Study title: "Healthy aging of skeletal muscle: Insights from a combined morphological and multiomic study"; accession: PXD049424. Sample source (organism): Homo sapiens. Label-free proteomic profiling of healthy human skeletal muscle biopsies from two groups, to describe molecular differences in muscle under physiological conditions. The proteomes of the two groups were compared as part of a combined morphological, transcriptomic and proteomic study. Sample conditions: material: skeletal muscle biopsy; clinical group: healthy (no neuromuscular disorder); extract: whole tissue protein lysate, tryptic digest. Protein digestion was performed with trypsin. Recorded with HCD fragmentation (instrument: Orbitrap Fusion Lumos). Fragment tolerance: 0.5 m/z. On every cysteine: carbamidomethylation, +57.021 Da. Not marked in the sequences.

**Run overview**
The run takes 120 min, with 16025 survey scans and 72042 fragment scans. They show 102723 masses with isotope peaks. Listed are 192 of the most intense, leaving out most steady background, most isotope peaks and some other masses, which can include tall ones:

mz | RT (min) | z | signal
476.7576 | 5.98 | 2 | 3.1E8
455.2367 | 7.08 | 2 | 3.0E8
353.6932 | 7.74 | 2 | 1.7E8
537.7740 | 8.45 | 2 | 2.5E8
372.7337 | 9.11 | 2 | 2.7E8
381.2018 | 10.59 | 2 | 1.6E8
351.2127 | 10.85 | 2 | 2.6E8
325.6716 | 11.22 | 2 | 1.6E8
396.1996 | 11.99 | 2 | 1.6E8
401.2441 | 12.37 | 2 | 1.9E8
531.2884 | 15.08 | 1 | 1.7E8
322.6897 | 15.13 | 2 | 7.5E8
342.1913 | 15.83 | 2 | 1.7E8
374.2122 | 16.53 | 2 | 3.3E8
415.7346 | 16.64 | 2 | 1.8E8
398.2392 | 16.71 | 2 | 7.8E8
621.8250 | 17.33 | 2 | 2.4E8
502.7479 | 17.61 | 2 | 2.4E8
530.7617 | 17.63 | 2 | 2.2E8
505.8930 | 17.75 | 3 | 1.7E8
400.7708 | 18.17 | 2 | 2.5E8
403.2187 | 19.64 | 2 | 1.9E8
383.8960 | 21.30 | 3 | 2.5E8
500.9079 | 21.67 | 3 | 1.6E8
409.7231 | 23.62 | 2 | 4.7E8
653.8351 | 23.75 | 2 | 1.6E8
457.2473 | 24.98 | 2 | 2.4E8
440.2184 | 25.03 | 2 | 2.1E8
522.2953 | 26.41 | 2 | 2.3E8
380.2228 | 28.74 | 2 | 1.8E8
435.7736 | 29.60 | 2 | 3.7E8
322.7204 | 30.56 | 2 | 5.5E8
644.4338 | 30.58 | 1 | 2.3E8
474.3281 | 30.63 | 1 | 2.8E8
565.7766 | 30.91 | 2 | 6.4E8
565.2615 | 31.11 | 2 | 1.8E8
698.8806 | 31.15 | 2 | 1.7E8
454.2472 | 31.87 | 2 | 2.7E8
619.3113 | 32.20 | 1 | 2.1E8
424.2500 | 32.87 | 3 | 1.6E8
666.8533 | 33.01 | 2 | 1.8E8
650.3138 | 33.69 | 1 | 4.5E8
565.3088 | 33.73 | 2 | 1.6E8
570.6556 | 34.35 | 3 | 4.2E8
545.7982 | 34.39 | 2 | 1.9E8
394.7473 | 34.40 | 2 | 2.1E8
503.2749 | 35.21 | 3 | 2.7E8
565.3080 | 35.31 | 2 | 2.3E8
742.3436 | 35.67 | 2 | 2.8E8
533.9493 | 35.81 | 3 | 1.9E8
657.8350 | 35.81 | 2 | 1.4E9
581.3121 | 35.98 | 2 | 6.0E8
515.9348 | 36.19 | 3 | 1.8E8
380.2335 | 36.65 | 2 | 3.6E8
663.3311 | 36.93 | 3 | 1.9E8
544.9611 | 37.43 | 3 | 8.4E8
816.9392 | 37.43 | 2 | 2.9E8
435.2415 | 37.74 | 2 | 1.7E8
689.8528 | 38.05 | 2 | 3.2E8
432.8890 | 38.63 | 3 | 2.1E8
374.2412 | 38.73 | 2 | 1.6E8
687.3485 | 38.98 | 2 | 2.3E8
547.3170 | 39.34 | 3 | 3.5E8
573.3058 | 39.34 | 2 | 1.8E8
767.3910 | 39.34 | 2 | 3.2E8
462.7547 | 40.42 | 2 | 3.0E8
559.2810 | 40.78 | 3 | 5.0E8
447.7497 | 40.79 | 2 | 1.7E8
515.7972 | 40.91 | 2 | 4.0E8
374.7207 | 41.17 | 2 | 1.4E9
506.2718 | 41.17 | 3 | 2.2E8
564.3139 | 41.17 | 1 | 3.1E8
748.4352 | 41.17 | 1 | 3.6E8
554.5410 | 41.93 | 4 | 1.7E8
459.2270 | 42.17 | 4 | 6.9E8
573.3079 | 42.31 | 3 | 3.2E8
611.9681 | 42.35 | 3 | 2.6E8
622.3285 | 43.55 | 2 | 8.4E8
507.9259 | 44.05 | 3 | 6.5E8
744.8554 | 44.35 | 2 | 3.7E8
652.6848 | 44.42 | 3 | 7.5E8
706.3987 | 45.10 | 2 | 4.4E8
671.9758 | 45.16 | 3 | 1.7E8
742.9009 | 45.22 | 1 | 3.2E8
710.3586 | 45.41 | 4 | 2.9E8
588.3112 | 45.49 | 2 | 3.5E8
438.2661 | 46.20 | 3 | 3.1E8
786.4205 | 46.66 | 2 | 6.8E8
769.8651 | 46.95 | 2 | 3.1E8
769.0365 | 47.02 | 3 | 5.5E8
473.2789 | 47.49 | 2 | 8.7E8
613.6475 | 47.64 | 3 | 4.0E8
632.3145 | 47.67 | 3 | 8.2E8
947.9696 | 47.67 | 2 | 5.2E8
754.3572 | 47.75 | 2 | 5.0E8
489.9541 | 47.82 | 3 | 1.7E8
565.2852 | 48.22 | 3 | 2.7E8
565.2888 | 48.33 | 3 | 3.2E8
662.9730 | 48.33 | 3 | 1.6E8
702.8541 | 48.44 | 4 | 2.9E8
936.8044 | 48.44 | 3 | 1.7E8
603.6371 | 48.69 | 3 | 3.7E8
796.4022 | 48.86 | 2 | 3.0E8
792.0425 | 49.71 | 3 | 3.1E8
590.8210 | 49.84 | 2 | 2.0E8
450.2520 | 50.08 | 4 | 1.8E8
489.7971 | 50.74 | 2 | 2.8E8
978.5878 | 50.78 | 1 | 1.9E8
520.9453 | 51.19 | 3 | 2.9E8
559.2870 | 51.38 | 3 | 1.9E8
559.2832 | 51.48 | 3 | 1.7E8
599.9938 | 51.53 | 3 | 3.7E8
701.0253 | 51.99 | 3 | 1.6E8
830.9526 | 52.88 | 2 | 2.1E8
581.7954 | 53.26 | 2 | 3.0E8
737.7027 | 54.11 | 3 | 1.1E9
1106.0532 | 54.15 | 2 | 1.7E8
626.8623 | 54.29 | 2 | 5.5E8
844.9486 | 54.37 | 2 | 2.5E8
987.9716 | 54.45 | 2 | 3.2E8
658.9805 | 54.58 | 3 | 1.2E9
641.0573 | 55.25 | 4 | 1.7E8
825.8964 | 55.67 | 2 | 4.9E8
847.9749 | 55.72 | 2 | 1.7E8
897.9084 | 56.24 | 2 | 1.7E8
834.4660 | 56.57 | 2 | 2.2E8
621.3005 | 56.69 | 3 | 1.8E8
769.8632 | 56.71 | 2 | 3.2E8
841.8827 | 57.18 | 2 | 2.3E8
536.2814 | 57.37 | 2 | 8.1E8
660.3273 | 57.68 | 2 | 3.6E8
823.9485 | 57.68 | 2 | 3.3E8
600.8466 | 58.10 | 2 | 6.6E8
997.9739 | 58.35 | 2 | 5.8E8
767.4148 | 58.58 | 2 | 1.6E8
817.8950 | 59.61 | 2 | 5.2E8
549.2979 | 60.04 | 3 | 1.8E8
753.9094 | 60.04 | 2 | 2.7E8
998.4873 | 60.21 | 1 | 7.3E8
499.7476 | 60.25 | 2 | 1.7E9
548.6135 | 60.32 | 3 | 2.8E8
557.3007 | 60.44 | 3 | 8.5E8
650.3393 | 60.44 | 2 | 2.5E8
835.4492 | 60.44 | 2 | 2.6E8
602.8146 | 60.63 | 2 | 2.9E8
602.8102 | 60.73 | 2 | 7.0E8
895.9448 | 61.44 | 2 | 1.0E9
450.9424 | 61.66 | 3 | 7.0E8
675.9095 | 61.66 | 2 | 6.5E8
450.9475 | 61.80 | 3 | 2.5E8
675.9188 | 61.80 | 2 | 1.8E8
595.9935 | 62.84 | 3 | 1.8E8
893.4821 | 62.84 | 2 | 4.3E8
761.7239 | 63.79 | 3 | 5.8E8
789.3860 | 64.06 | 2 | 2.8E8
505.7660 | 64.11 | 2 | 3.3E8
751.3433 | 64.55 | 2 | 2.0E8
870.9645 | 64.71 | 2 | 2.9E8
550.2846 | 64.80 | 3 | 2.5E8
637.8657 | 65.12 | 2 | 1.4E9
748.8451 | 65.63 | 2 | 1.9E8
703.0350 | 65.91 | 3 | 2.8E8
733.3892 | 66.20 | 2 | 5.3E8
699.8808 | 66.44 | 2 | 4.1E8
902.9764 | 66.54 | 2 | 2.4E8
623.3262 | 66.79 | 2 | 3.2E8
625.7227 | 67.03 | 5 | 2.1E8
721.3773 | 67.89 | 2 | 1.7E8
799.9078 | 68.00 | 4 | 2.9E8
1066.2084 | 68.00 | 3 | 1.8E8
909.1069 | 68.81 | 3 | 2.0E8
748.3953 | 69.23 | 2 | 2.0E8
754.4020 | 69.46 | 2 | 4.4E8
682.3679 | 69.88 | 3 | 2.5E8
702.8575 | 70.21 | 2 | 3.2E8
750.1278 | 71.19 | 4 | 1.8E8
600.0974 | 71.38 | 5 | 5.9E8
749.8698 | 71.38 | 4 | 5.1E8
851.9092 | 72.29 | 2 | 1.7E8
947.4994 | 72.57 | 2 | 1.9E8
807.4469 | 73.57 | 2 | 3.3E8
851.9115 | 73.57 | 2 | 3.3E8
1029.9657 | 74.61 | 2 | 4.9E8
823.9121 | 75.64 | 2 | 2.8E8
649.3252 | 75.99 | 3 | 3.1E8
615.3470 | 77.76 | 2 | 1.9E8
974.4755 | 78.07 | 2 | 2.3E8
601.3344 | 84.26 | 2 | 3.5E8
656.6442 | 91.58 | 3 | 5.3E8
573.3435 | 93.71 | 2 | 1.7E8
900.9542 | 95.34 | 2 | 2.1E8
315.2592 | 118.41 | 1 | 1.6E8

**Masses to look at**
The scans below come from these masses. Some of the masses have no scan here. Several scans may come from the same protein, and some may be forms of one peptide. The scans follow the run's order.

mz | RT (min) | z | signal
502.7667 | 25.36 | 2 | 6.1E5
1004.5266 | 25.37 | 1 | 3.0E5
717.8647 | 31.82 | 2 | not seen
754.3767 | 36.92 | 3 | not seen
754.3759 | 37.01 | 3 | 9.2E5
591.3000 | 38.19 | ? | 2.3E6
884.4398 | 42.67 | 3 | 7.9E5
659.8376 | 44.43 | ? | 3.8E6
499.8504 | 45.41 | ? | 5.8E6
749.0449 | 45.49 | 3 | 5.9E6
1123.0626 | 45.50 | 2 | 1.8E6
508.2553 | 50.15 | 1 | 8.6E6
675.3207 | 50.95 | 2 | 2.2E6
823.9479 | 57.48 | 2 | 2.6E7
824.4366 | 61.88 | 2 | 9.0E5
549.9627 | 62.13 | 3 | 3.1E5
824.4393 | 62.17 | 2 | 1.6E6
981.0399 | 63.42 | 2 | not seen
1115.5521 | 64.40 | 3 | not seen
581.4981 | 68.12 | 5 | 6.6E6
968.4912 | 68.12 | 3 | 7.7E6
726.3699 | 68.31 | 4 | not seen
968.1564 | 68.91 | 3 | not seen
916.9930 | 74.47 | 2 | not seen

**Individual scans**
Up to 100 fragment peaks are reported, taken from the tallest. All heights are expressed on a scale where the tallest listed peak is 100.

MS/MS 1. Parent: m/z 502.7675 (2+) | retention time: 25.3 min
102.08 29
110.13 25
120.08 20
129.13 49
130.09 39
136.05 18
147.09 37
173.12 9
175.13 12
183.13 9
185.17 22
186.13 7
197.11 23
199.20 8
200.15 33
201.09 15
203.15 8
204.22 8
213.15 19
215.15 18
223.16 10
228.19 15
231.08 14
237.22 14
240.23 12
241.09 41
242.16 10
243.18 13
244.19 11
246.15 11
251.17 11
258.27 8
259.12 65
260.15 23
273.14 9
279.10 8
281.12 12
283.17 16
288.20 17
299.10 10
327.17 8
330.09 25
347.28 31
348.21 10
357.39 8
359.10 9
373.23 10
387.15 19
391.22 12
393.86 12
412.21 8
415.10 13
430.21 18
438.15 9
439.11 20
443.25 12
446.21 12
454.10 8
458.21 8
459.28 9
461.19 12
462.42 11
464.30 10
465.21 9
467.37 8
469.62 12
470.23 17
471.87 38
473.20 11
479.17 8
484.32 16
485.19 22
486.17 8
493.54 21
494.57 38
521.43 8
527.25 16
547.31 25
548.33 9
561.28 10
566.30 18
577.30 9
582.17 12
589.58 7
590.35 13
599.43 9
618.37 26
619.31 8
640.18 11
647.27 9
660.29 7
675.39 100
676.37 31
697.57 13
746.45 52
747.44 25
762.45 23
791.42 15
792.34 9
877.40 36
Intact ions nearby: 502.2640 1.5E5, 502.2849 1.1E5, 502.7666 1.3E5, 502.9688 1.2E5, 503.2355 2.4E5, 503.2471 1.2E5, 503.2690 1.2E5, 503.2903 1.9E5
Candidates, best first:
* [Formyl]-TEAGATVTVK - very likely, 90%
Source protein: Myosin-1 (MYH1, P12882) (or a close relative)
Annotation:
- a1, 102.08
- y1-H2O, 129.13
- y1, 147.09
- y2-H2O, 228.19
- a2, 231.08
- b2-H2O, 241.09
- y2, 246.15
- b2, 259.12
- b3, 330.09
- y3, 347.28
- a4, 359.10
- b4, 387.15
- y4, 446.21
- b5, 458.21
- prec-NH3²⁺, 494.57
- y5, 547.31
- y5+i, 548.33
- y6, 618.37
- y6+i, 619.31
- y7, 675.39
- y7+i, 676.37
- y8, 746.45
- y8+i, 747.44

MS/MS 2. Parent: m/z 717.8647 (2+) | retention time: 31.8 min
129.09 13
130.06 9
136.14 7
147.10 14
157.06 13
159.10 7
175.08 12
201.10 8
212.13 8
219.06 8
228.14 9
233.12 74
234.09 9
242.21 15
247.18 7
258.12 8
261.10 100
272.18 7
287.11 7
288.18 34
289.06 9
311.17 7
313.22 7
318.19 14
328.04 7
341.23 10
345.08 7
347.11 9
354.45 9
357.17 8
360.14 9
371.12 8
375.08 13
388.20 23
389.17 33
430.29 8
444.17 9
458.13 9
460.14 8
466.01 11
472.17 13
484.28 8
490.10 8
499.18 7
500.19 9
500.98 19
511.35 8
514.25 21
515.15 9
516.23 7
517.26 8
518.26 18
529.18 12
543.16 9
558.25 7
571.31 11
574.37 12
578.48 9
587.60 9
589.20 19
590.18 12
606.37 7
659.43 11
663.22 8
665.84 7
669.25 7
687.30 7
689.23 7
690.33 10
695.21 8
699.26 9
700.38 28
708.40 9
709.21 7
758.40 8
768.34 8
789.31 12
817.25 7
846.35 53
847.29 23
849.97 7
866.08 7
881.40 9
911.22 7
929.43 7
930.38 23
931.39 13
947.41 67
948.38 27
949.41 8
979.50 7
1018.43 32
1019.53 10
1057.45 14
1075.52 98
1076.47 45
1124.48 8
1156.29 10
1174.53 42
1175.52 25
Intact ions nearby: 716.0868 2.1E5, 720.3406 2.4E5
Candidates, best first:
* LFVGATGAEAEAGGGK - near certain, 99%
Source protein: Myosin-1 (MYH1, P12882)
Annotation:
- y1-H2O, 129.09
- y1, 147.10
- a2, 233.12
- y3 or b2, 261.10
- y4, 318.19
- b3, 360.14
- y5-H2O, 371.12
- y5, 389.17
- y6-H2O, 500.19
- y6, 518.26
- b6-H2O, 571.31
- y7 or b6, 589.20
- b8-H2O, 699.26
- y9, 789.31
- y10, 846.35
- y10+i, 847.29
- y11-H2O, 929.43
- y11-NH3, 930.38
- y11-NH3+i, 931.39
- y11, 947.41
- y11+i, 948.38
- y12, 1018.43
- y12+i, 1019.53
- y13-H2O, 1057.45
- y13, 1075.52
- y13+i, 1076.47
- y14, 1174.53
- y14+i, 1175.52

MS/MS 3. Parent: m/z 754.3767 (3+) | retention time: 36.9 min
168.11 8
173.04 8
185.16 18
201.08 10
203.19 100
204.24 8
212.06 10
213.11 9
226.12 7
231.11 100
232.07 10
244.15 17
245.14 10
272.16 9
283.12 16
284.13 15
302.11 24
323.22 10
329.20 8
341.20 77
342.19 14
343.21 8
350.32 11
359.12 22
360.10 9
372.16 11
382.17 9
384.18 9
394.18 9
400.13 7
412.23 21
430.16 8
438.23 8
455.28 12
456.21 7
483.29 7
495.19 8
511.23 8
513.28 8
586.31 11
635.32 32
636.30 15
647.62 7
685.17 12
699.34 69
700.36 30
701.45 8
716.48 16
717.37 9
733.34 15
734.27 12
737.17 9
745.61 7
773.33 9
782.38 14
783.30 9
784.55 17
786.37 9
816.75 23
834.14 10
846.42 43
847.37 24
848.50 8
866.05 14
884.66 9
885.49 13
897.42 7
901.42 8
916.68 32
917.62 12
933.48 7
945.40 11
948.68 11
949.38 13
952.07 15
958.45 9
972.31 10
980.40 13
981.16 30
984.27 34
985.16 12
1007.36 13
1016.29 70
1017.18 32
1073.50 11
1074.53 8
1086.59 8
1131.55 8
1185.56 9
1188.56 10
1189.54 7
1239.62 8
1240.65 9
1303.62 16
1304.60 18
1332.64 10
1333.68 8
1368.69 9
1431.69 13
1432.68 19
Candidates, best first:
* TEAGATVTVKDDQVFPM[Oxidation]NPPK - near certain, 98%
Source protein: Myosin-1 (MYH1, P12882)
Annotation:
- a2, 203.19
- y2-H2O, 226.12
- b2, 231.11
- y2, 244.15
- b3, 302.11
- y3-H2O, 323.22
- y3, 341.20
- y6²⁺, 350.32
- b4, 359.12
- b5, 430.16
- y4-NH3, 438.23
- y4, 455.28
- y13³⁺, 511.23
- y17³⁺, 635.32
- y6, 699.34
- y6+i, 700.36
- y12²⁺, 716.48
- b15²⁺, 782.38
- y7, 846.42
- y7+i, 847.37
- y15²⁺, 866.05
- y16²⁺, 916.68
- y8, 945.40
- y17²⁺ or b18-H2O²⁺, 952.07
- b10, 958.45
- y18²⁺, 980.40
- y19²⁺, 1016.29
- y9 or b11, 1073.50
- y10 or b12, 1188.56
- y11, 1303.62
- y12, 1431.69

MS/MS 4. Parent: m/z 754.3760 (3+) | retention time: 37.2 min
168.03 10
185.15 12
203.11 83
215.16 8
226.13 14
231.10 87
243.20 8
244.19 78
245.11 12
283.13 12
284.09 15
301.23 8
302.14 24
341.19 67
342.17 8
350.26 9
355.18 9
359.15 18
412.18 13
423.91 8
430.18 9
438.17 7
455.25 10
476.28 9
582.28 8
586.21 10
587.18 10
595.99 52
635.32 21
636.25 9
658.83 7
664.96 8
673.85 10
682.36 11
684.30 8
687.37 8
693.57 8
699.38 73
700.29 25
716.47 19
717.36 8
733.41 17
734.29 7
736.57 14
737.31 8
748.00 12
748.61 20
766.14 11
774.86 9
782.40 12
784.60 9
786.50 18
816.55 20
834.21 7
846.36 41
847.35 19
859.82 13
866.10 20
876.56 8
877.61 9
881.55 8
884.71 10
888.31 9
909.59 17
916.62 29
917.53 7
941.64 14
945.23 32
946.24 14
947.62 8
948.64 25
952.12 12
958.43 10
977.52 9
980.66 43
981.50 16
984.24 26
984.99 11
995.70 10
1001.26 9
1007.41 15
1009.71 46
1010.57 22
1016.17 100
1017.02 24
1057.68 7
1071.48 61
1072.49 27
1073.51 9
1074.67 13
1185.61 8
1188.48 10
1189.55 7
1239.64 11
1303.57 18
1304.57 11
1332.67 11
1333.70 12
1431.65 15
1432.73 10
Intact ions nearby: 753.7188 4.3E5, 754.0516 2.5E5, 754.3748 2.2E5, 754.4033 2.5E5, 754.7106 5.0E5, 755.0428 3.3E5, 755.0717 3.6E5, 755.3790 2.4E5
The same precursor as scan 3 and at about the same time. Shared peaks include scan 3's y7, y11, y12, y12²⁺, y15²⁺, y16²⁺, y18²⁺ and y19²⁺.
Candidates, best first:
* TEAGATVTVKDDQVFPM[Oxidation]NPPK - near certain, 99%
Source protein: Myosin-1 (MYH1, P12882)
Annotation:
- a2, 203.11
- y2-H2O, 226.13
- b2, 231.10
- y2, 244.19
- b3-H2O, 284.09
- b3, 302.14
- y3, 341.19
- y6²⁺, 350.26
- b4, 359.15
- b5-H2O, 412.18
- y7²⁺, 423.91
- b5, 430.18
- y4-NH3, 438.17
- y4, 455.25
- b13²⁺, 658.83
- y6-NH3, 682.36
- y6, 699.38
- y6+i, 700.29
- y12²⁺, 716.47
- prec-H2O³⁺, 748.61
- y13²⁺, 766.14
- y14²⁺, 816.55
- y7, 846.36
- y7+i, 847.35
- y15²⁺, 866.10
- y16²⁺, 916.62
- y17²⁺ or b18-H2O²⁺, 952.12
- b10, 958.43
- y18²⁺, 980.66
- b19²⁺, 1009.71
- y19²⁺, 1016.17
- y9 or b11, 1073.51
- y10 or b12, 1188.48
- y11, 1303.57
- y11+i, 1304.57
- y12, 1431.65
- y12+i, 1432.73

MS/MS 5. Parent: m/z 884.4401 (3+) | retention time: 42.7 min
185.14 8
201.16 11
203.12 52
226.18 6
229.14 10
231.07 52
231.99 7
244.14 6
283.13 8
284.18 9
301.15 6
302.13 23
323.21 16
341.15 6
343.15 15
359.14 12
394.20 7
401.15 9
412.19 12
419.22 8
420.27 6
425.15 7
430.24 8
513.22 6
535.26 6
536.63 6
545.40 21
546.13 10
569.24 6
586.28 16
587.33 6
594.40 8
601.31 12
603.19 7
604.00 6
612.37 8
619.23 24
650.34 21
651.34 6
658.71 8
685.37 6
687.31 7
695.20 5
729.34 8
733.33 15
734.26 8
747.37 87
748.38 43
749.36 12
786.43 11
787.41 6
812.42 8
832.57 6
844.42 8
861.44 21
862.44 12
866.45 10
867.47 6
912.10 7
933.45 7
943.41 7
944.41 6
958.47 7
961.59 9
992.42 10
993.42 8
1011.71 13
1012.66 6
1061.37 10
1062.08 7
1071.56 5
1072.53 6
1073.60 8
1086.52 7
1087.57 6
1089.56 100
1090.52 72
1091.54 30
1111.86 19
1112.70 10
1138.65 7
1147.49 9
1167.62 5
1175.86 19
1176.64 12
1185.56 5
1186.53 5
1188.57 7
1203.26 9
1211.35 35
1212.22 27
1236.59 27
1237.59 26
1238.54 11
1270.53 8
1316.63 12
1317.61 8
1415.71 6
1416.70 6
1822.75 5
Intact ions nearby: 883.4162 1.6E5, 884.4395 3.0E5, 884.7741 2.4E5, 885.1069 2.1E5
Against scan 3, the neutral mass is about 390.19 Da heavier. Recurring here: scan 3's b2, b3, b4, b5 and b10. Moved by the same mass, divided by the ion's charge: scan 3's y6 to 1089.56 (y9 here), y6²⁺ to 545.40 (y9²⁺ here), y7 to 1236.59 (y10 here), y15²⁺ to 1061.37 (y18²⁺ here), y16²⁺ to 1111.86 (y19²⁺ here).
Candidates, best first:
* TEAGATVTVKDDQVFPMNPPKYDK - near certain, 99%
Source protein: Myosin-1 (MYH1, P12882)
Annotation:
- a2, 203.12
- b2, 231.07
- y2-H2O, 244.14
- b3-H2O, 284.18
- b3, 302.13
- b4-H2O, 341.15
- b4, 359.14
- b5-H2O, 412.19
- y3, 425.15
- b5, 430.24
- b6-H2O, 513.22
- y4-H2O, 535.26
- y9²⁺, 545.40
- b12-NH3²⁺ or b12-H2O²⁺, 586.28
- b7-H2O, 612.37
- y5, 650.34
- y5+i, 651.34
- b13²⁺, 658.71
- y6-H2O, 729.34
- y6, 747.37
- y6+i, 748.38
- b9-H2O, 812.42
- y7-NH3, 844.42
- y7, 861.44
- y7+i, 862.44
- b10, 958.47
- y8, 992.42
- y8+i, 993.42
- y17²⁺, 1011.71
- y18²⁺, 1061.37
- y9-H2O, 1071.56
- y9-NH3, 1072.53
- b11, 1073.60
- y9, 1089.56
- y9+i, 1090.52
- y19²⁺, 1111.86
- y20²⁺, 1147.49
- y21²⁺, 1175.86
- b22-H2O²⁺, 1186.53
- b12, 1188.57
- y22²⁺, 1211.35
- y10, 1236.59
- y10+i, 1237.59
- b13, 1316.63
- b14, 1415.71
- b14+i, 1416.70

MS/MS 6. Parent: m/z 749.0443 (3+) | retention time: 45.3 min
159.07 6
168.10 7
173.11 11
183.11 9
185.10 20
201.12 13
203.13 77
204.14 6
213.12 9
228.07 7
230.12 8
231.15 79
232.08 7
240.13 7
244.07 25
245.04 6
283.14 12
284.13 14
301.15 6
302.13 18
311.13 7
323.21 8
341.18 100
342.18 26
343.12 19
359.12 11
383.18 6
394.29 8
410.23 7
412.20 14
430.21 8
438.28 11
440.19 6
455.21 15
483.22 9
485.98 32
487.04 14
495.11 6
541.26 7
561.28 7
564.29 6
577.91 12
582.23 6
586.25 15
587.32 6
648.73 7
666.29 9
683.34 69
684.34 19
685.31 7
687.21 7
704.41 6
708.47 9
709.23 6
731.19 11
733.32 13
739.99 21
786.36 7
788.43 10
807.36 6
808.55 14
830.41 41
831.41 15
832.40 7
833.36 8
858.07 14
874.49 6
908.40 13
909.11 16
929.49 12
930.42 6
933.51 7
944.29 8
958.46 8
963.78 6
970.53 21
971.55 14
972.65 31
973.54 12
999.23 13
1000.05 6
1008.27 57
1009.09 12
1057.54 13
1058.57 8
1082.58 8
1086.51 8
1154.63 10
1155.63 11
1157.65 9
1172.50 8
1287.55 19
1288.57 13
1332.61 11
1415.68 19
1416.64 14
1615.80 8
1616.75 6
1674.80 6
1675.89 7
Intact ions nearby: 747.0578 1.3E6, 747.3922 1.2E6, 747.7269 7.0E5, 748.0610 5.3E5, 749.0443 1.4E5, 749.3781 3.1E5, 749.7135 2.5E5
Relative to scan 4, this peptide measures about 16.00 Da lighter. Shared peaks include scan 4's b2, b3, b4, b5, b10, y2, y3 and y4. Moved by the same mass, divided by the ion's charge: that scan's y6 to 683.34, y11 to 1287.55, y14²⁺ to 808.55, y15²⁺ to 858.07, y16²⁺ to 908.40.
Candidates, best first:
* TEAGATVTVKDDQVFPMNPPK - near certain, 99%
Source protein: Myosin-1 (MYH1, P12882)
Annotation:
- a2, 203.13
- b2-H2O, 213.12
- y4²⁺, 228.07
- b2, 231.15
- y2, 244.07
- b3-H2O, 284.13
- b3, 302.13
- y3-H2O, 323.21
- y3, 341.18
- b4, 359.12
- b5-H2O, 412.20
- b5, 430.21
- y4-NH3, 438.28
- y4, 455.21
- y10-H2O²⁺, 577.91
- y5, 586.25
- y5+i, 587.32
- y6-NH3, 666.29
- y6, 683.34
- y6+i, 684.34
- y12²⁺ or b14²⁺, 708.47
- b8, 731.19
- y14²⁺, 808.55
- y7 or b9, 830.41
- y15²⁺, 858.07
- y16²⁺, 908.40
- y8, 929.49
- y8+i, 930.42
- b10, 958.46
- y18²⁺, 972.65
- y19-H2O²⁺, 999.23
- y19²⁺, 1008.27
- y9, 1057.54
- y9+i, 1058.57
- y10, 1172.50
- y11, 1287.55
- y11+i, 1288.57
- y12 or b14, 1415.68
- y14, 1615.80
- y14+i, 1616.75

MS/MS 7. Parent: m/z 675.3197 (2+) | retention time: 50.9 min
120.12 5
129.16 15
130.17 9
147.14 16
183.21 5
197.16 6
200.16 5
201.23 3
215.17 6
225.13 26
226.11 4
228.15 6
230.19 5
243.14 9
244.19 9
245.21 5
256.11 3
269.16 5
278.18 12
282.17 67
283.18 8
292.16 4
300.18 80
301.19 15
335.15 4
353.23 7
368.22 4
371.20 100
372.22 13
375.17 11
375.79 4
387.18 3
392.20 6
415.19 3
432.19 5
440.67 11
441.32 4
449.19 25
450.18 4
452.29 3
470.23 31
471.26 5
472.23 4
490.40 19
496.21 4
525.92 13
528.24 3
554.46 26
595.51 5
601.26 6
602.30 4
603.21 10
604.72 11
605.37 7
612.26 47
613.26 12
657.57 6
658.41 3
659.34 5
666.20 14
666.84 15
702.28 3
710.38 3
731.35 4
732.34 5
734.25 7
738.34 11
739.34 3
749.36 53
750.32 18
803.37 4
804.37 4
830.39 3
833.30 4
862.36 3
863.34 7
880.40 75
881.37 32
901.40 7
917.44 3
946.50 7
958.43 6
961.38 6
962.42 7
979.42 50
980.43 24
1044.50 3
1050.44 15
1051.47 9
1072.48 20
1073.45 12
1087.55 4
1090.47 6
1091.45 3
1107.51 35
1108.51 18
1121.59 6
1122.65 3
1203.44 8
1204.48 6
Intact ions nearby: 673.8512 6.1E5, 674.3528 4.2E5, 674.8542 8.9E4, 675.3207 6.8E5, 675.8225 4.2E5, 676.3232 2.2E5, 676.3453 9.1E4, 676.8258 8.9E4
Candidates, best first:
* [Formyl]-LTGAVMHYGNMK - very likely, 90%
Source protein: Myosin-1 (MYH1, P12882) (or a close relative)
Annotation:
- y1-H2O, 129.16
- y1, 147.14
- a2, 215.17
- b2-H2O, 225.13
- b2, 243.14
- y2, 278.18
- b3-H2O, 282.17
- b3, 300.18
- b4-H2O, 353.23
- b4, 371.20
- b4+i, 372.22
- y3-NH3 or y6²⁺, 375.17
- y3, 392.20
- y4-NH3, 432.19
- y7²⁺, 440.67
- y4, 449.19
- y4+i, 450.18
- b5-H2O, 452.29
- b5, 470.23
- b5+i, 471.26
- y8²⁺, 490.40
- y9²⁺, 525.92
- y10²⁺, 554.46
- b6, 601.26
- y11²⁺, 604.72
- y5, 612.26
- y5+i, 613.26
- prec-H2O²⁺, 666.20
- a7, 710.38
- y6-H2O, 731.35
- y6-NH3, 732.34
- b7, 738.34
- b7+i, 739.34
- y6, 749.36
- y6+i, 750.32
- y7-H2O, 862.36
- y7-NH3, 863.34
- y7, 880.40
- y7+i, 881.37
- b8, 901.40
- b9, 958.43
- y8-NH3, 962.42
- y8, 979.42
- y8+i, 980.43
- a10, 1044.50
- y9, 1050.44
- y9+i, 1051.47
- b10, 1072.48
- b10+i, 1073.45
- y10-NH3, 1090.47
- y10-NH3+i, 1091.45
- y10, 1107.51
- y10+i, 1108.51
- b11, 1203.44
- b11+i, 1204.48

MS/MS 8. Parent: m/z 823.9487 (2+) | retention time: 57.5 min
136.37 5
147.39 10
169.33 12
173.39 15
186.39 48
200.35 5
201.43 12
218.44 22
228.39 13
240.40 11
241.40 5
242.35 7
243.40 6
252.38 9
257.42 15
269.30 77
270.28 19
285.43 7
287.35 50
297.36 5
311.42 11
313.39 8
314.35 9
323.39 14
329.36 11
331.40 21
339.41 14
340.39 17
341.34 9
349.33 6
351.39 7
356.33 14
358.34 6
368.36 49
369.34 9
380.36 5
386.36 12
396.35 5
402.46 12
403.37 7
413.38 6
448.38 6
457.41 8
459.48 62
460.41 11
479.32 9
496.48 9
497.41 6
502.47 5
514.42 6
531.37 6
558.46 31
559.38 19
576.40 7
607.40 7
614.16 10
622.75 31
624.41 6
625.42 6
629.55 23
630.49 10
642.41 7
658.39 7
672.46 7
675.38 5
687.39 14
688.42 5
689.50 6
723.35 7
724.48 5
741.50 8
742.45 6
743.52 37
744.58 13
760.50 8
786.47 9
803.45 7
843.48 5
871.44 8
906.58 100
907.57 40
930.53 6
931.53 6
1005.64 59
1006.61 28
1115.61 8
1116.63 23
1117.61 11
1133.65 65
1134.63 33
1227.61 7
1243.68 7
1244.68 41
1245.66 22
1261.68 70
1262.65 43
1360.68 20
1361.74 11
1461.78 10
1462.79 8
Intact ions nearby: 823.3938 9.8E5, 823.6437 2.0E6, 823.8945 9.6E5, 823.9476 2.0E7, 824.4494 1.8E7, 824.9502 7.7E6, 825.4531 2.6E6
Candidates, best first:
* GQTVQQVYNAVGALAK - near certain, 99%
Source protein: Myosin-1 (MYH1, P12882) (or a close relative)
Annotation:
- y1, 147.39
- b2-NH3, 169.33
- b2, 186.39
- y2-H2O, 200.35
- y2, 218.44
- b3-H2O, 269.30
- b3, 287.35
- y3-H2O, 313.39
- y3-NH3, 314.35
- y3, 331.40
- a4, 358.34
- b4-H2O, 368.36
- b4, 386.36
- y4, 402.46
- y5, 459.48
- y5+i, 460.41
- b5-H2O, 496.48
- b5, 514.42
- y6, 558.46
- b6-H2O, 624.41
- b6-NH3, 625.42
- y7, 629.55
- y7+i, 630.49
- b6, 642.41
- b7-H2O, 723.35
- b7, 741.50
- y8, 743.52
- y8+i, 744.58
- y9, 906.58
- y9+i, 907.57
- y10, 1005.64
- y10+i, 1006.61
- y11-NH3, 1116.63
- y11-NH3+i, 1117.61
- y11, 1133.65
- y11+i, 1134.63
- b12-H2O, 1227.61
- y12, 1261.68
- y12+i, 1262.65
- y13, 1360.68
- y13+i, 1361.74
- y14, 1461.78
- y14+i, 1462.79

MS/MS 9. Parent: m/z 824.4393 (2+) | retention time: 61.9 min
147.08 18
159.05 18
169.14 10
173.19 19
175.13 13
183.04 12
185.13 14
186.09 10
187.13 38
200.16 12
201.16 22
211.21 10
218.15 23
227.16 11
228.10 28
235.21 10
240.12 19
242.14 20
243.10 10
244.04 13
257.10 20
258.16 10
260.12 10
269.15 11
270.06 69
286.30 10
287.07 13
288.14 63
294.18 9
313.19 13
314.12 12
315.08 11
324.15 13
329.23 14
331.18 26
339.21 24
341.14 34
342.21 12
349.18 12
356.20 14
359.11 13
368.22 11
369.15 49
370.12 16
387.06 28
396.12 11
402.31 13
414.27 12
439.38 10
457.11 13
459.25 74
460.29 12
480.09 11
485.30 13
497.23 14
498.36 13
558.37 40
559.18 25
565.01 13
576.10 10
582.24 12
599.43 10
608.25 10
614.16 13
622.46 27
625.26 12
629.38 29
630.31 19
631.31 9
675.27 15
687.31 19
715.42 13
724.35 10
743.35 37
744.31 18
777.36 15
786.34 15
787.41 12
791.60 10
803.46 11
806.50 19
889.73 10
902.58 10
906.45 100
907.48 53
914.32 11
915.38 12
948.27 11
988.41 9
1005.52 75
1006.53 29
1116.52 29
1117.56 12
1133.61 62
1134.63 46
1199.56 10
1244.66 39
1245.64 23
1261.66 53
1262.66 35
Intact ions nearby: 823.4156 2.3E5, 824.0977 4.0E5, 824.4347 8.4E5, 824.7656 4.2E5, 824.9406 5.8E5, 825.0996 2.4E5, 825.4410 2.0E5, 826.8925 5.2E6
Relative to scan 8, this peptide measures about 0.98 Da heavier. Recurring here: scan 8's y5, y6, y7, y8, y9, y10, y11 and y12.
Candidates, best first:
* GQ[Deamidated]TVQQVYNAVGALAK - very likely, 95%
Source protein: Myosin-1 (MYH1, P12882) (or a close relative)
Annotation:
- y1, 147.08
- a2, 159.05
- b2, 187.13
- y2-H2O, 200.16
- y2, 218.15
- a3, 260.12
- b3-H2O, 270.06
- b3, 288.14
- y3-H2O, 313.19
- y3, 331.18
- a4, 359.11
- b4-H2O, 369.15
- b4, 387.06
- y4, 402.31
- y5, 459.25
- y5+i, 460.29
- b5-H2O, 497.23
- y6, 558.37
- b6-H2O, 625.26
- y7, 629.38
- b7-H2O, 724.35
- y8, 743.35
- y8+i, 744.31
- y9, 906.45
- y9+i, 907.48
- y10, 1005.52
- y10+i, 1006.53
- y11-NH3, 1116.52
- y11-NH3+i, 1117.56
- y11, 1133.61
- y11+i, 1134.63
- y12-NH3, 1244.66
- y12-NH3+i, 1245.64
- y12, 1261.66
- y12+i, 1262.66

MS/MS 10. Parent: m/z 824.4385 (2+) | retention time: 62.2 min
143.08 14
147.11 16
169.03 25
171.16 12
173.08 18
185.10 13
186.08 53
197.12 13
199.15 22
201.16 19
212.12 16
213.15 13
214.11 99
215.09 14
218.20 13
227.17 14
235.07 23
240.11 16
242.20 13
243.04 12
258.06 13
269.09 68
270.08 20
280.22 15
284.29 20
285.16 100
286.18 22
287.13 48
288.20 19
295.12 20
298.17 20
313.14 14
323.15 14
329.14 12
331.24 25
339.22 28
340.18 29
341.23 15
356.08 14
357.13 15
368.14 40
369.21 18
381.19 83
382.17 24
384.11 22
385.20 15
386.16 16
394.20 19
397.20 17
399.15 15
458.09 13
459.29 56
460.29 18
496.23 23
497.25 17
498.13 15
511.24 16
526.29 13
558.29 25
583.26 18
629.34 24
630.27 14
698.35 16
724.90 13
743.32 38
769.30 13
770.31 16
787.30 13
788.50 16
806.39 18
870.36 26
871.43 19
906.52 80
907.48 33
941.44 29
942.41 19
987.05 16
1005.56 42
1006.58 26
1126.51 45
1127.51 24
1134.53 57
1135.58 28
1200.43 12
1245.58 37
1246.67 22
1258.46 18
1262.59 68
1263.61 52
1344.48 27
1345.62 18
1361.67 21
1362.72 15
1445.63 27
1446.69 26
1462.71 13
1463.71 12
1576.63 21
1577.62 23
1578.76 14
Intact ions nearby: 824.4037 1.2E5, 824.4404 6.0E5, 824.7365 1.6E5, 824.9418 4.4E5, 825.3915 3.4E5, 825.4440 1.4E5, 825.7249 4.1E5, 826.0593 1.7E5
Same precursor as scan 9 and at about the same time. A modification may sit on another residue here, which would move the fragments between the two sites. The peaks in common include scan 9's y2, y3, y5, y6, y7, y8, y9 and y10.
Candidates, best first:
* GQTVQQ[Deamidated]VYNAVGALAK - very likely, 85%
* GQTVQ[Deamidated]QVYNAVGALAK - long shot, 15%
Source protein: Myosin-1 (MYH1, P12882) (or a close relative)
Annotation, assuming the first:
- y1, 147.11
- b2-NH3, 169.03
- b2, 186.08
- y2, 218.20
- b3-H2O, 269.09
- b3, 287.13
- y3, 331.24
- b4-H2O, 368.14
- b4, 386.16
- y5, 459.29
- y5+i, 460.29
- b5-H2O, 496.23
- y6, 558.29
- y7, 629.34
- y8, 743.32
- y9, 906.52
- y9+i, 907.48
- y10, 1005.56
- y10+i, 1006.58
- y11, 1134.53
- y11+i, 1135.58
- y12, 1262.59
- y12+i, 1263.61
- y13, 1361.67
- y13+i, 1362.72
- y14, 1462.71
- y14+i, 1463.71

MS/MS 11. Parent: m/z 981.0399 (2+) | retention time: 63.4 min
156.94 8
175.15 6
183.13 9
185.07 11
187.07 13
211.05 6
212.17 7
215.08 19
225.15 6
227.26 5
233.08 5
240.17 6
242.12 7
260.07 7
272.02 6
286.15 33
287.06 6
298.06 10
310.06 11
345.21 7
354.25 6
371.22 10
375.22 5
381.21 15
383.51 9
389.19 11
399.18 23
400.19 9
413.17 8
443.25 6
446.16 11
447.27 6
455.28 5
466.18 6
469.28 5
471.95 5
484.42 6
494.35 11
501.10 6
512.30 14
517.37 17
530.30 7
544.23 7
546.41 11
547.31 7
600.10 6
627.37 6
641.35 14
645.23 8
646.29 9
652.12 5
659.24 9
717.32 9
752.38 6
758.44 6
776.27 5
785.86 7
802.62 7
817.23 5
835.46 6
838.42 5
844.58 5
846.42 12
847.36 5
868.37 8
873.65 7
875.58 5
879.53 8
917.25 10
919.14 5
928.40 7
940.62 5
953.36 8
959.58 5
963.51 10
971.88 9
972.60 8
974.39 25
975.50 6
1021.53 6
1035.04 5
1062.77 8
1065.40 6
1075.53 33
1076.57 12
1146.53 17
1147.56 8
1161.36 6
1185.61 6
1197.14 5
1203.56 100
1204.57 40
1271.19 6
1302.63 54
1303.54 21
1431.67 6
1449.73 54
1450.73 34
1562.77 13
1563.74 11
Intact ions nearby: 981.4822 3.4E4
Candidates, best first:
* TLALLFVGATGAEAEAGGGKK - near certain, 99%
Source protein: Myosin-1 (MYH1, P12882)
Annotation:
- a2, 187.07
- b2, 215.08
- b3, 286.15
- a4 or y4-H2O, 371.22
- b4-H2O, 381.21
- y4, 389.19
- b4, 399.18
- y5, 446.16
- a5, 484.42
- b5-H2O, 494.35
- b5, 512.30
- y6, 517.37
- b6-H2O, 641.35
- y7, 646.29
- b6, 659.24
- y8, 717.32
- b7, 758.44
- y18²⁺, 838.42
- y9, 846.42
- y9+i, 847.36
- b9-H2O, 868.37
- a10, 959.58
- prec-H2O²⁺, 971.88
- y11, 974.39
- y11+i, 975.50
- y12, 1075.53
- y12+i, 1076.57
- y13, 1146.53
- y13+i, 1147.56
- y14-H2O, 1185.61
- y14, 1203.56
- y14+i, 1204.57
- y15, 1302.63
- y15+i, 1303.54
- y16-H2O, 1431.67
- y16, 1449.73
- y16+i, 1450.73
- y17, 1562.77
- y17+i, 1563.74

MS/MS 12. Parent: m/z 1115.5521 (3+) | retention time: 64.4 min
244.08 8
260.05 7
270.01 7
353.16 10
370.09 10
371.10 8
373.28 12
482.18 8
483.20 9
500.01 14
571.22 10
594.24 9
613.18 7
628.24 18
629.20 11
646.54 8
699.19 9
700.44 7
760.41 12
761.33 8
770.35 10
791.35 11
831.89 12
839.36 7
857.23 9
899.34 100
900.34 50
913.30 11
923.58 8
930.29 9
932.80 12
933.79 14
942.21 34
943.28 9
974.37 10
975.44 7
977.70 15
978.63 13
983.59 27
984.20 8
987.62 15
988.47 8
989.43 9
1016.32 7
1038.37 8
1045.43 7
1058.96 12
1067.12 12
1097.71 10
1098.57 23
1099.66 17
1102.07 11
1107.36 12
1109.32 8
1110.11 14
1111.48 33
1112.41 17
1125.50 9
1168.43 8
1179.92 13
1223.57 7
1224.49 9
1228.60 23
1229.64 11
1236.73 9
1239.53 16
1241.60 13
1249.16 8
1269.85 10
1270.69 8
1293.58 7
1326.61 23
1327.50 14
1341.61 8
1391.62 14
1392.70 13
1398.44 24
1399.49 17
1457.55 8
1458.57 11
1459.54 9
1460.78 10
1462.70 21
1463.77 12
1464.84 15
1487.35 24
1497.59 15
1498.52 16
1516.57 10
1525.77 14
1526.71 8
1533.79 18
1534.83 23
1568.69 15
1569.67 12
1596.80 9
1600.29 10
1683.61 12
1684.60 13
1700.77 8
Candidates, best first:
* [Formyl]-QREEQAEPDGTEVADKAAYLQNLNSADLLK - very likely, 85%
Source protein: Myosin-1 (MYH1, P12882)
Annotation:
- y2, 260.05
- y3, 373.28
- b4, 571.22
- b5, 699.19
- y7, 760.41
- y7+i, 761.33
- b6, 770.35
- y15²⁺, 831.89
- b7, 899.34
- b7+i, 900.34
- b17²⁺, 942.21
- b18²⁺, 977.70
- y9, 987.62
- y9+i, 988.47
- y19²⁺, 1038.37
- b19²⁺, 1058.96
- y10-NH3, 1098.57
- y10-NH3+i, 1099.66
- b9, 1111.48
- b9+i, 1112.41
- b10, 1168.43
- y23²⁺, 1223.57
- y11, 1228.60
- y11+i, 1229.64
- b22²⁺, 1236.73
- b23²⁺, 1293.58
- y12, 1391.62
- y12+i, 1392.70
- y13, 1462.70
- y13+i, 1463.77
- b13, 1497.59
- b13+i, 1498.52
- y14, 1533.79
- b14, 1568.69
- b14+i, 1569.67
- b15, 1683.61
- b15+i, 1684.60

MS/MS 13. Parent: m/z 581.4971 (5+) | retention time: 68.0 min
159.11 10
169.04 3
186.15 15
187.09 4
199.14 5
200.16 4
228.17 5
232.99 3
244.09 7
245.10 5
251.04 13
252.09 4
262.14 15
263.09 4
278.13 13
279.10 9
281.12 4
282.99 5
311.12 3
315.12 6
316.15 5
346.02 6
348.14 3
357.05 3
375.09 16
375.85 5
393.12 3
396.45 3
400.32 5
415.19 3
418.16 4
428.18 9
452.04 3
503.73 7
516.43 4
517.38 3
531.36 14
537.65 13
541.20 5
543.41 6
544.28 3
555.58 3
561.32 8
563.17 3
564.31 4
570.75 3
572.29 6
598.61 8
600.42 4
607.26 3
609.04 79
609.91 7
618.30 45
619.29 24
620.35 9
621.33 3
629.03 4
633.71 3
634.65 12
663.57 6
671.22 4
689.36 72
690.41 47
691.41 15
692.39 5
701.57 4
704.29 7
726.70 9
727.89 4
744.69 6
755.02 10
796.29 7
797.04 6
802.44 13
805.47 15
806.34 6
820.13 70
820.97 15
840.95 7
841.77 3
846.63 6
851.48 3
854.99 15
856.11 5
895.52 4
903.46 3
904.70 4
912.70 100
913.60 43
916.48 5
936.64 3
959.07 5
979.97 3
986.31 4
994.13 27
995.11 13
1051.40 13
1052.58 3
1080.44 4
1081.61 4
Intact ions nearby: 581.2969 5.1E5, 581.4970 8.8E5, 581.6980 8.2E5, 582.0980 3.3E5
Candidates, best first:
* GKPEAHFSLIHYAGTVDYNIAGWLDK as its M+1 isotope - near certain, 98%
Source protein: Myosin-1 (MYH1, P12882)
Annotation:
- immonium W, 159.11
- b2, 186.15
- y2-H2O, 244.09
- y2, 262.14
- y3, 375.09
- b8²⁺, 428.18
- b15³⁺, 537.65
- y4, 561.32
- y5, 618.30
- y5+i, 619.29
- y6, 689.36
- y13²⁺ or b13²⁺, 726.70
- b14²⁺, 755.02
- y7, 802.44
- b15²⁺, 805.47
- b16²⁺, 854.99
- b17²⁺, 912.70
- y8, 916.48
- b18²⁺, 994.13
- b19²⁺, 1051.40

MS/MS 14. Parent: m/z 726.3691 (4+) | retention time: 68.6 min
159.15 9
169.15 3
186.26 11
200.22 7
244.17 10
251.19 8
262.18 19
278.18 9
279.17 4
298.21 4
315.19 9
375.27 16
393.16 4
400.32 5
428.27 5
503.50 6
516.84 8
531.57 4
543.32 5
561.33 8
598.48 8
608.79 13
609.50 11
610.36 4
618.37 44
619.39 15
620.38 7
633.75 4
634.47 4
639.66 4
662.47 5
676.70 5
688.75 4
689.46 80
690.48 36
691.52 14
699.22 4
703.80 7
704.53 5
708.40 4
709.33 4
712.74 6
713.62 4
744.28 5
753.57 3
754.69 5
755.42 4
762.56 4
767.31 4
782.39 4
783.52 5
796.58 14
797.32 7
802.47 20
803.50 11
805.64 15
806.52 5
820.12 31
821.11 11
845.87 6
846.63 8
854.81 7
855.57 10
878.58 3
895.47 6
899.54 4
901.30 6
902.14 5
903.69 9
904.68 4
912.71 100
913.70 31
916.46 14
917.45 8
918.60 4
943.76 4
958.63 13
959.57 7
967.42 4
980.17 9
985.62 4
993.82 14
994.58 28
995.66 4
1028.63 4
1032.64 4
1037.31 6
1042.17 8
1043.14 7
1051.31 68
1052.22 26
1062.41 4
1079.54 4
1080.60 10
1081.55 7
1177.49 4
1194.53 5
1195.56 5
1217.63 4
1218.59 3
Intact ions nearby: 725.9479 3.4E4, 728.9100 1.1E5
Candidates, best first:
* GKPEAHFSLIHYAGTVDYNIAGWLDK - near certain, 99%
Source protein: Myosin-1 (MYH1, P12882)
Annotation:
- immonium W, 159.15
- b2-NH3, 169.15
- b2, 186.26
- y2-H2O, 244.17
- y2, 262.18
- y3, 375.27
- y4-H2O, 543.32
- y4, 561.33
- b11²⁺, 609.50
- y5, 618.37
- y5+i, 619.39
- y6, 689.46
- y6+i, 690.48
- b15-H2O²⁺, 796.58
- y7, 802.47
- y7+i, 803.50
- b15²⁺, 805.64
- y8-NH3, 899.54
- b17-H2O²⁺ or y16-NH3²⁺, 903.69
- b17²⁺, 912.71
- y8, 916.46
- y8+i, 917.45
- b19²⁺, 1051.31
- y9, 1079.54
- b10, 1080.60
- b10+i, 1081.55
- y10, 1194.53
- b11, 1217.63
- b11+i, 1218.59

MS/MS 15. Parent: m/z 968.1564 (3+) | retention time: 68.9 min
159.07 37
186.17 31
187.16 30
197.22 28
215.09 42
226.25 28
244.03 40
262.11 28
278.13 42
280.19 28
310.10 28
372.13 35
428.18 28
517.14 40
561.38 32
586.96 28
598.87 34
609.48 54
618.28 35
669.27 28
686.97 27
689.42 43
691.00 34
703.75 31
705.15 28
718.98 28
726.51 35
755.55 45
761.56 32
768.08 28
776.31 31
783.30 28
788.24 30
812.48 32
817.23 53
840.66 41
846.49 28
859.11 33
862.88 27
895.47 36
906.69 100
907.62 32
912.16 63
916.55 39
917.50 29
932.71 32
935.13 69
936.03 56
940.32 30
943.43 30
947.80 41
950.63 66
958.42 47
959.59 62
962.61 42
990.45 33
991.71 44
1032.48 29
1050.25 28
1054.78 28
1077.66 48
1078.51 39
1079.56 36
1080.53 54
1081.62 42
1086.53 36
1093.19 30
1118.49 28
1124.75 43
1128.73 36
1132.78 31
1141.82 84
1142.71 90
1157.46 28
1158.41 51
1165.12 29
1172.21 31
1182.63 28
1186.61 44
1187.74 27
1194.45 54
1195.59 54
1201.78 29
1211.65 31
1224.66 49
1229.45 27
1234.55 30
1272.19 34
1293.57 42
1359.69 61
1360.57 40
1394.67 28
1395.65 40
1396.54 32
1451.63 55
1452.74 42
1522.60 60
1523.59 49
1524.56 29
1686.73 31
The same neutral mass as scan 14, at another charge and at about the same time. Recurring here: that scan's b2, b10, b11²⁺, y2, y5, y6, y8 and y10.
Candidates, best first:
* GKPEAHFSLIHYAGTVDYNIAGWLDK - near certain, 99%
Source protein: Myosin-1 (MYH1, P12882)
Annotation:
- immonium W, 159.07
- b2, 186.17
- y2, 262.11
- b8²⁺, 428.18
- b11²⁺, 609.48
- y5, 618.28
- y6, 689.42
- b12²⁺, 691.00
- y13²⁺ or b13²⁺, 726.51
- y24³⁺, 906.69
- y8, 916.55
- y8+i, 917.50
- b10, 1080.53
- b10+i, 1081.62
- y20²⁺, 1141.82
- y10, 1194.45
- y11, 1293.57
- y12, 1394.67
- y13 or b13, 1451.63
- y14, 1522.60
- y14+i, 1523.59

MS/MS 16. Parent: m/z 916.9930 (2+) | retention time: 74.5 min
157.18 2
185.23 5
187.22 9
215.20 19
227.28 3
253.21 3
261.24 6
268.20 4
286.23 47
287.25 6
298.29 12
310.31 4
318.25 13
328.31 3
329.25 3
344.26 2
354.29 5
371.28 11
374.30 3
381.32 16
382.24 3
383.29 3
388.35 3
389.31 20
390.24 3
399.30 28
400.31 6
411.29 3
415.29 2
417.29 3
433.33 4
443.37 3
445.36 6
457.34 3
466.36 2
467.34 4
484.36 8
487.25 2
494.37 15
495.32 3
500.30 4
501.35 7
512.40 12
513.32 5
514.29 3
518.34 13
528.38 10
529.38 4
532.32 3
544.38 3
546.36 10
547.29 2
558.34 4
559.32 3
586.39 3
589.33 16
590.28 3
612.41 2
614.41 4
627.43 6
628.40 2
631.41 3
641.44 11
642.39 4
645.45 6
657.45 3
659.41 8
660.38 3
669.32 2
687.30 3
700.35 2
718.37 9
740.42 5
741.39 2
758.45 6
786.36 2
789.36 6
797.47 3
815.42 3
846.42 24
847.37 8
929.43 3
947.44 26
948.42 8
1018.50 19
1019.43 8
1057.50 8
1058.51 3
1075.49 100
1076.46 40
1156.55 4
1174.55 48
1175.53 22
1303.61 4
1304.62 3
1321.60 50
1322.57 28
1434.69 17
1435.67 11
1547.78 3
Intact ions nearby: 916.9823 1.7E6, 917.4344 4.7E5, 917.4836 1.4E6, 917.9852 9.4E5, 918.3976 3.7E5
Relative to scan 11, the neutral mass is about 128.09 Da lighter. Shared peaks include that scan's b2, b3, b4, b5, b6 and b7. Moved by the same mass: that scan's y4 to 261.24 (y3 here), y5 to 318.25 (y4 here), y6 to 389.31 (y5 here), y7 to 518.34 (y6 here), y8 to 589.33 (y7 here).
Candidates, best first:
* TLALLFVGATGAEAEAGGGK - near certain, 99%
Source protein: Myosin-1 (MYH1, P12882)
Annotation:
- a2, 187.22
- b2, 215.20
- y3, 261.24
- b3-H2O, 268.20
- b3, 286.23
- y4, 318.25
- a4 or y5-H2O, 371.28
- b4-H2O, 381.32
- y5, 389.31
- y5+i, 390.24
- b4, 399.30
- b4+i, 400.31
- a5, 484.36
- b5-H2O, 494.37
- y6-H2O, 500.30
- b5, 512.40
- b5+i, 513.32
- y6, 518.34
- y7, 589.33
- y7+i, 590.28
- a6, 631.41
- b6-H2O, 641.44
- b6, 659.41
- b6+i, 660.38
- y8-H2O, 700.35
- y8, 718.37
- b7-H2O, 740.42
- b7-H2O+i, 741.39
- b7, 758.45
- y9, 789.36
- b8-H2O, 797.47
- y10, 846.42
- y10+i, 847.37
- y11-H2O, 929.43
- y11, 947.44
- y11+i, 948.42
- y12, 1018.50
- y12+i, 1019.43
- y13-H2O, 1057.50
- y13, 1075.49
- y13+i, 1076.46
- y14-H2O, 1156.55
- y14, 1174.55
- y14+i, 1175.53
- y15-H2O, 1303.61
- y15, 1321.60
- y15+i, 1322.57
- y16, 1434.69
- y16+i, 1435.67
- y17, 1547.78

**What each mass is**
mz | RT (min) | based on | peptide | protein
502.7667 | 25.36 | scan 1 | [Formyl]-TEAGATVTVK | MYH1 (or a close relative)
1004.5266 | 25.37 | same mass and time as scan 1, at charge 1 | [Formyl]-TEAGATVTVK | MYH1 (or a close relative)
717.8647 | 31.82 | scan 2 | LFVGATGAEAEAGGGK | MYH1
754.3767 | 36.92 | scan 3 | TEAGATVTVKDDQVFPM[Oxidation]NPPK | MYH1
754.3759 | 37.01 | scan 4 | TEAGATVTVKDDQVFPM[Oxidation]NPPK | MYH1
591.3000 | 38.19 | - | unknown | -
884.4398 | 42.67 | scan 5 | TEAGATVTVKDDQVFPMNPPKYDK | MYH1
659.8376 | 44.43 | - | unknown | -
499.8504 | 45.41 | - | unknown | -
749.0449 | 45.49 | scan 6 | TEAGATVTVKDDQVFPMNPPK | MYH1
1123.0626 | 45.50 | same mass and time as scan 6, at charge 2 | TEAGATVTVKDDQVFPMNPPK | MYH1
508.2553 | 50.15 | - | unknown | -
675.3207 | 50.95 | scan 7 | [Formyl]-LTGAVMHYGNMK | MYH1 (or a close relative)
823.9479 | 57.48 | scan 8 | GQTVQQVYNAVGALAK | MYH1 (or a close relative)
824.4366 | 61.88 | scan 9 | GQ[Deamidated]TVQQVYNAVGALAK | MYH1 (or a close relative)
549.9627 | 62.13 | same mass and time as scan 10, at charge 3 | GQTVQQ[Deamidated]VYNAVGALAK (site uncertain) | MYH1 (or a close relative)
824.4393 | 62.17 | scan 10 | GQTVQQ[Deamidated]VYNAVGALAK (site uncertain) | MYH1 (or a close relative)
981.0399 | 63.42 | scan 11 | TLALLFVGATGAEAEAGGGKK | MYH1
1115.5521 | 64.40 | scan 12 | [Formyl]-QREEQAEPDGTEVADKAAYLQNLNSADLLK | MYH1
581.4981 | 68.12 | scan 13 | GKPEAHFSLIHYAGTVDYNIAGWLDK as its M+1 isotope | MYH1
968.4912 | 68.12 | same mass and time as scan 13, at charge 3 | GKPEAHFSLIHYAGTVDYNIAGWLDK as its M+1 isotope | MYH1
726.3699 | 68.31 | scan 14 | GKPEAHFSLIHYAGTVDYNIAGWLDK | MYH1
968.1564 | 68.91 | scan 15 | GKPEAHFSLIHYAGTVDYNIAGWLDK | MYH1
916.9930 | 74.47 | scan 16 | TLALLFVGATGAEAEAGGGK | MYH1

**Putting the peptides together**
- Scans 1, 2, 3, 4, 5, 6, 7, 8, 9, 10, 11, 12, 13, 14, 15 and 16: 10 peptides of Myosin-1 (MYH1, P12882). These scans cover residues 64-87, 355-366, 371-400, 417-432, 574-599 and 619-639 of its 1939 residues. 3 of the peptides could also come from a close relative.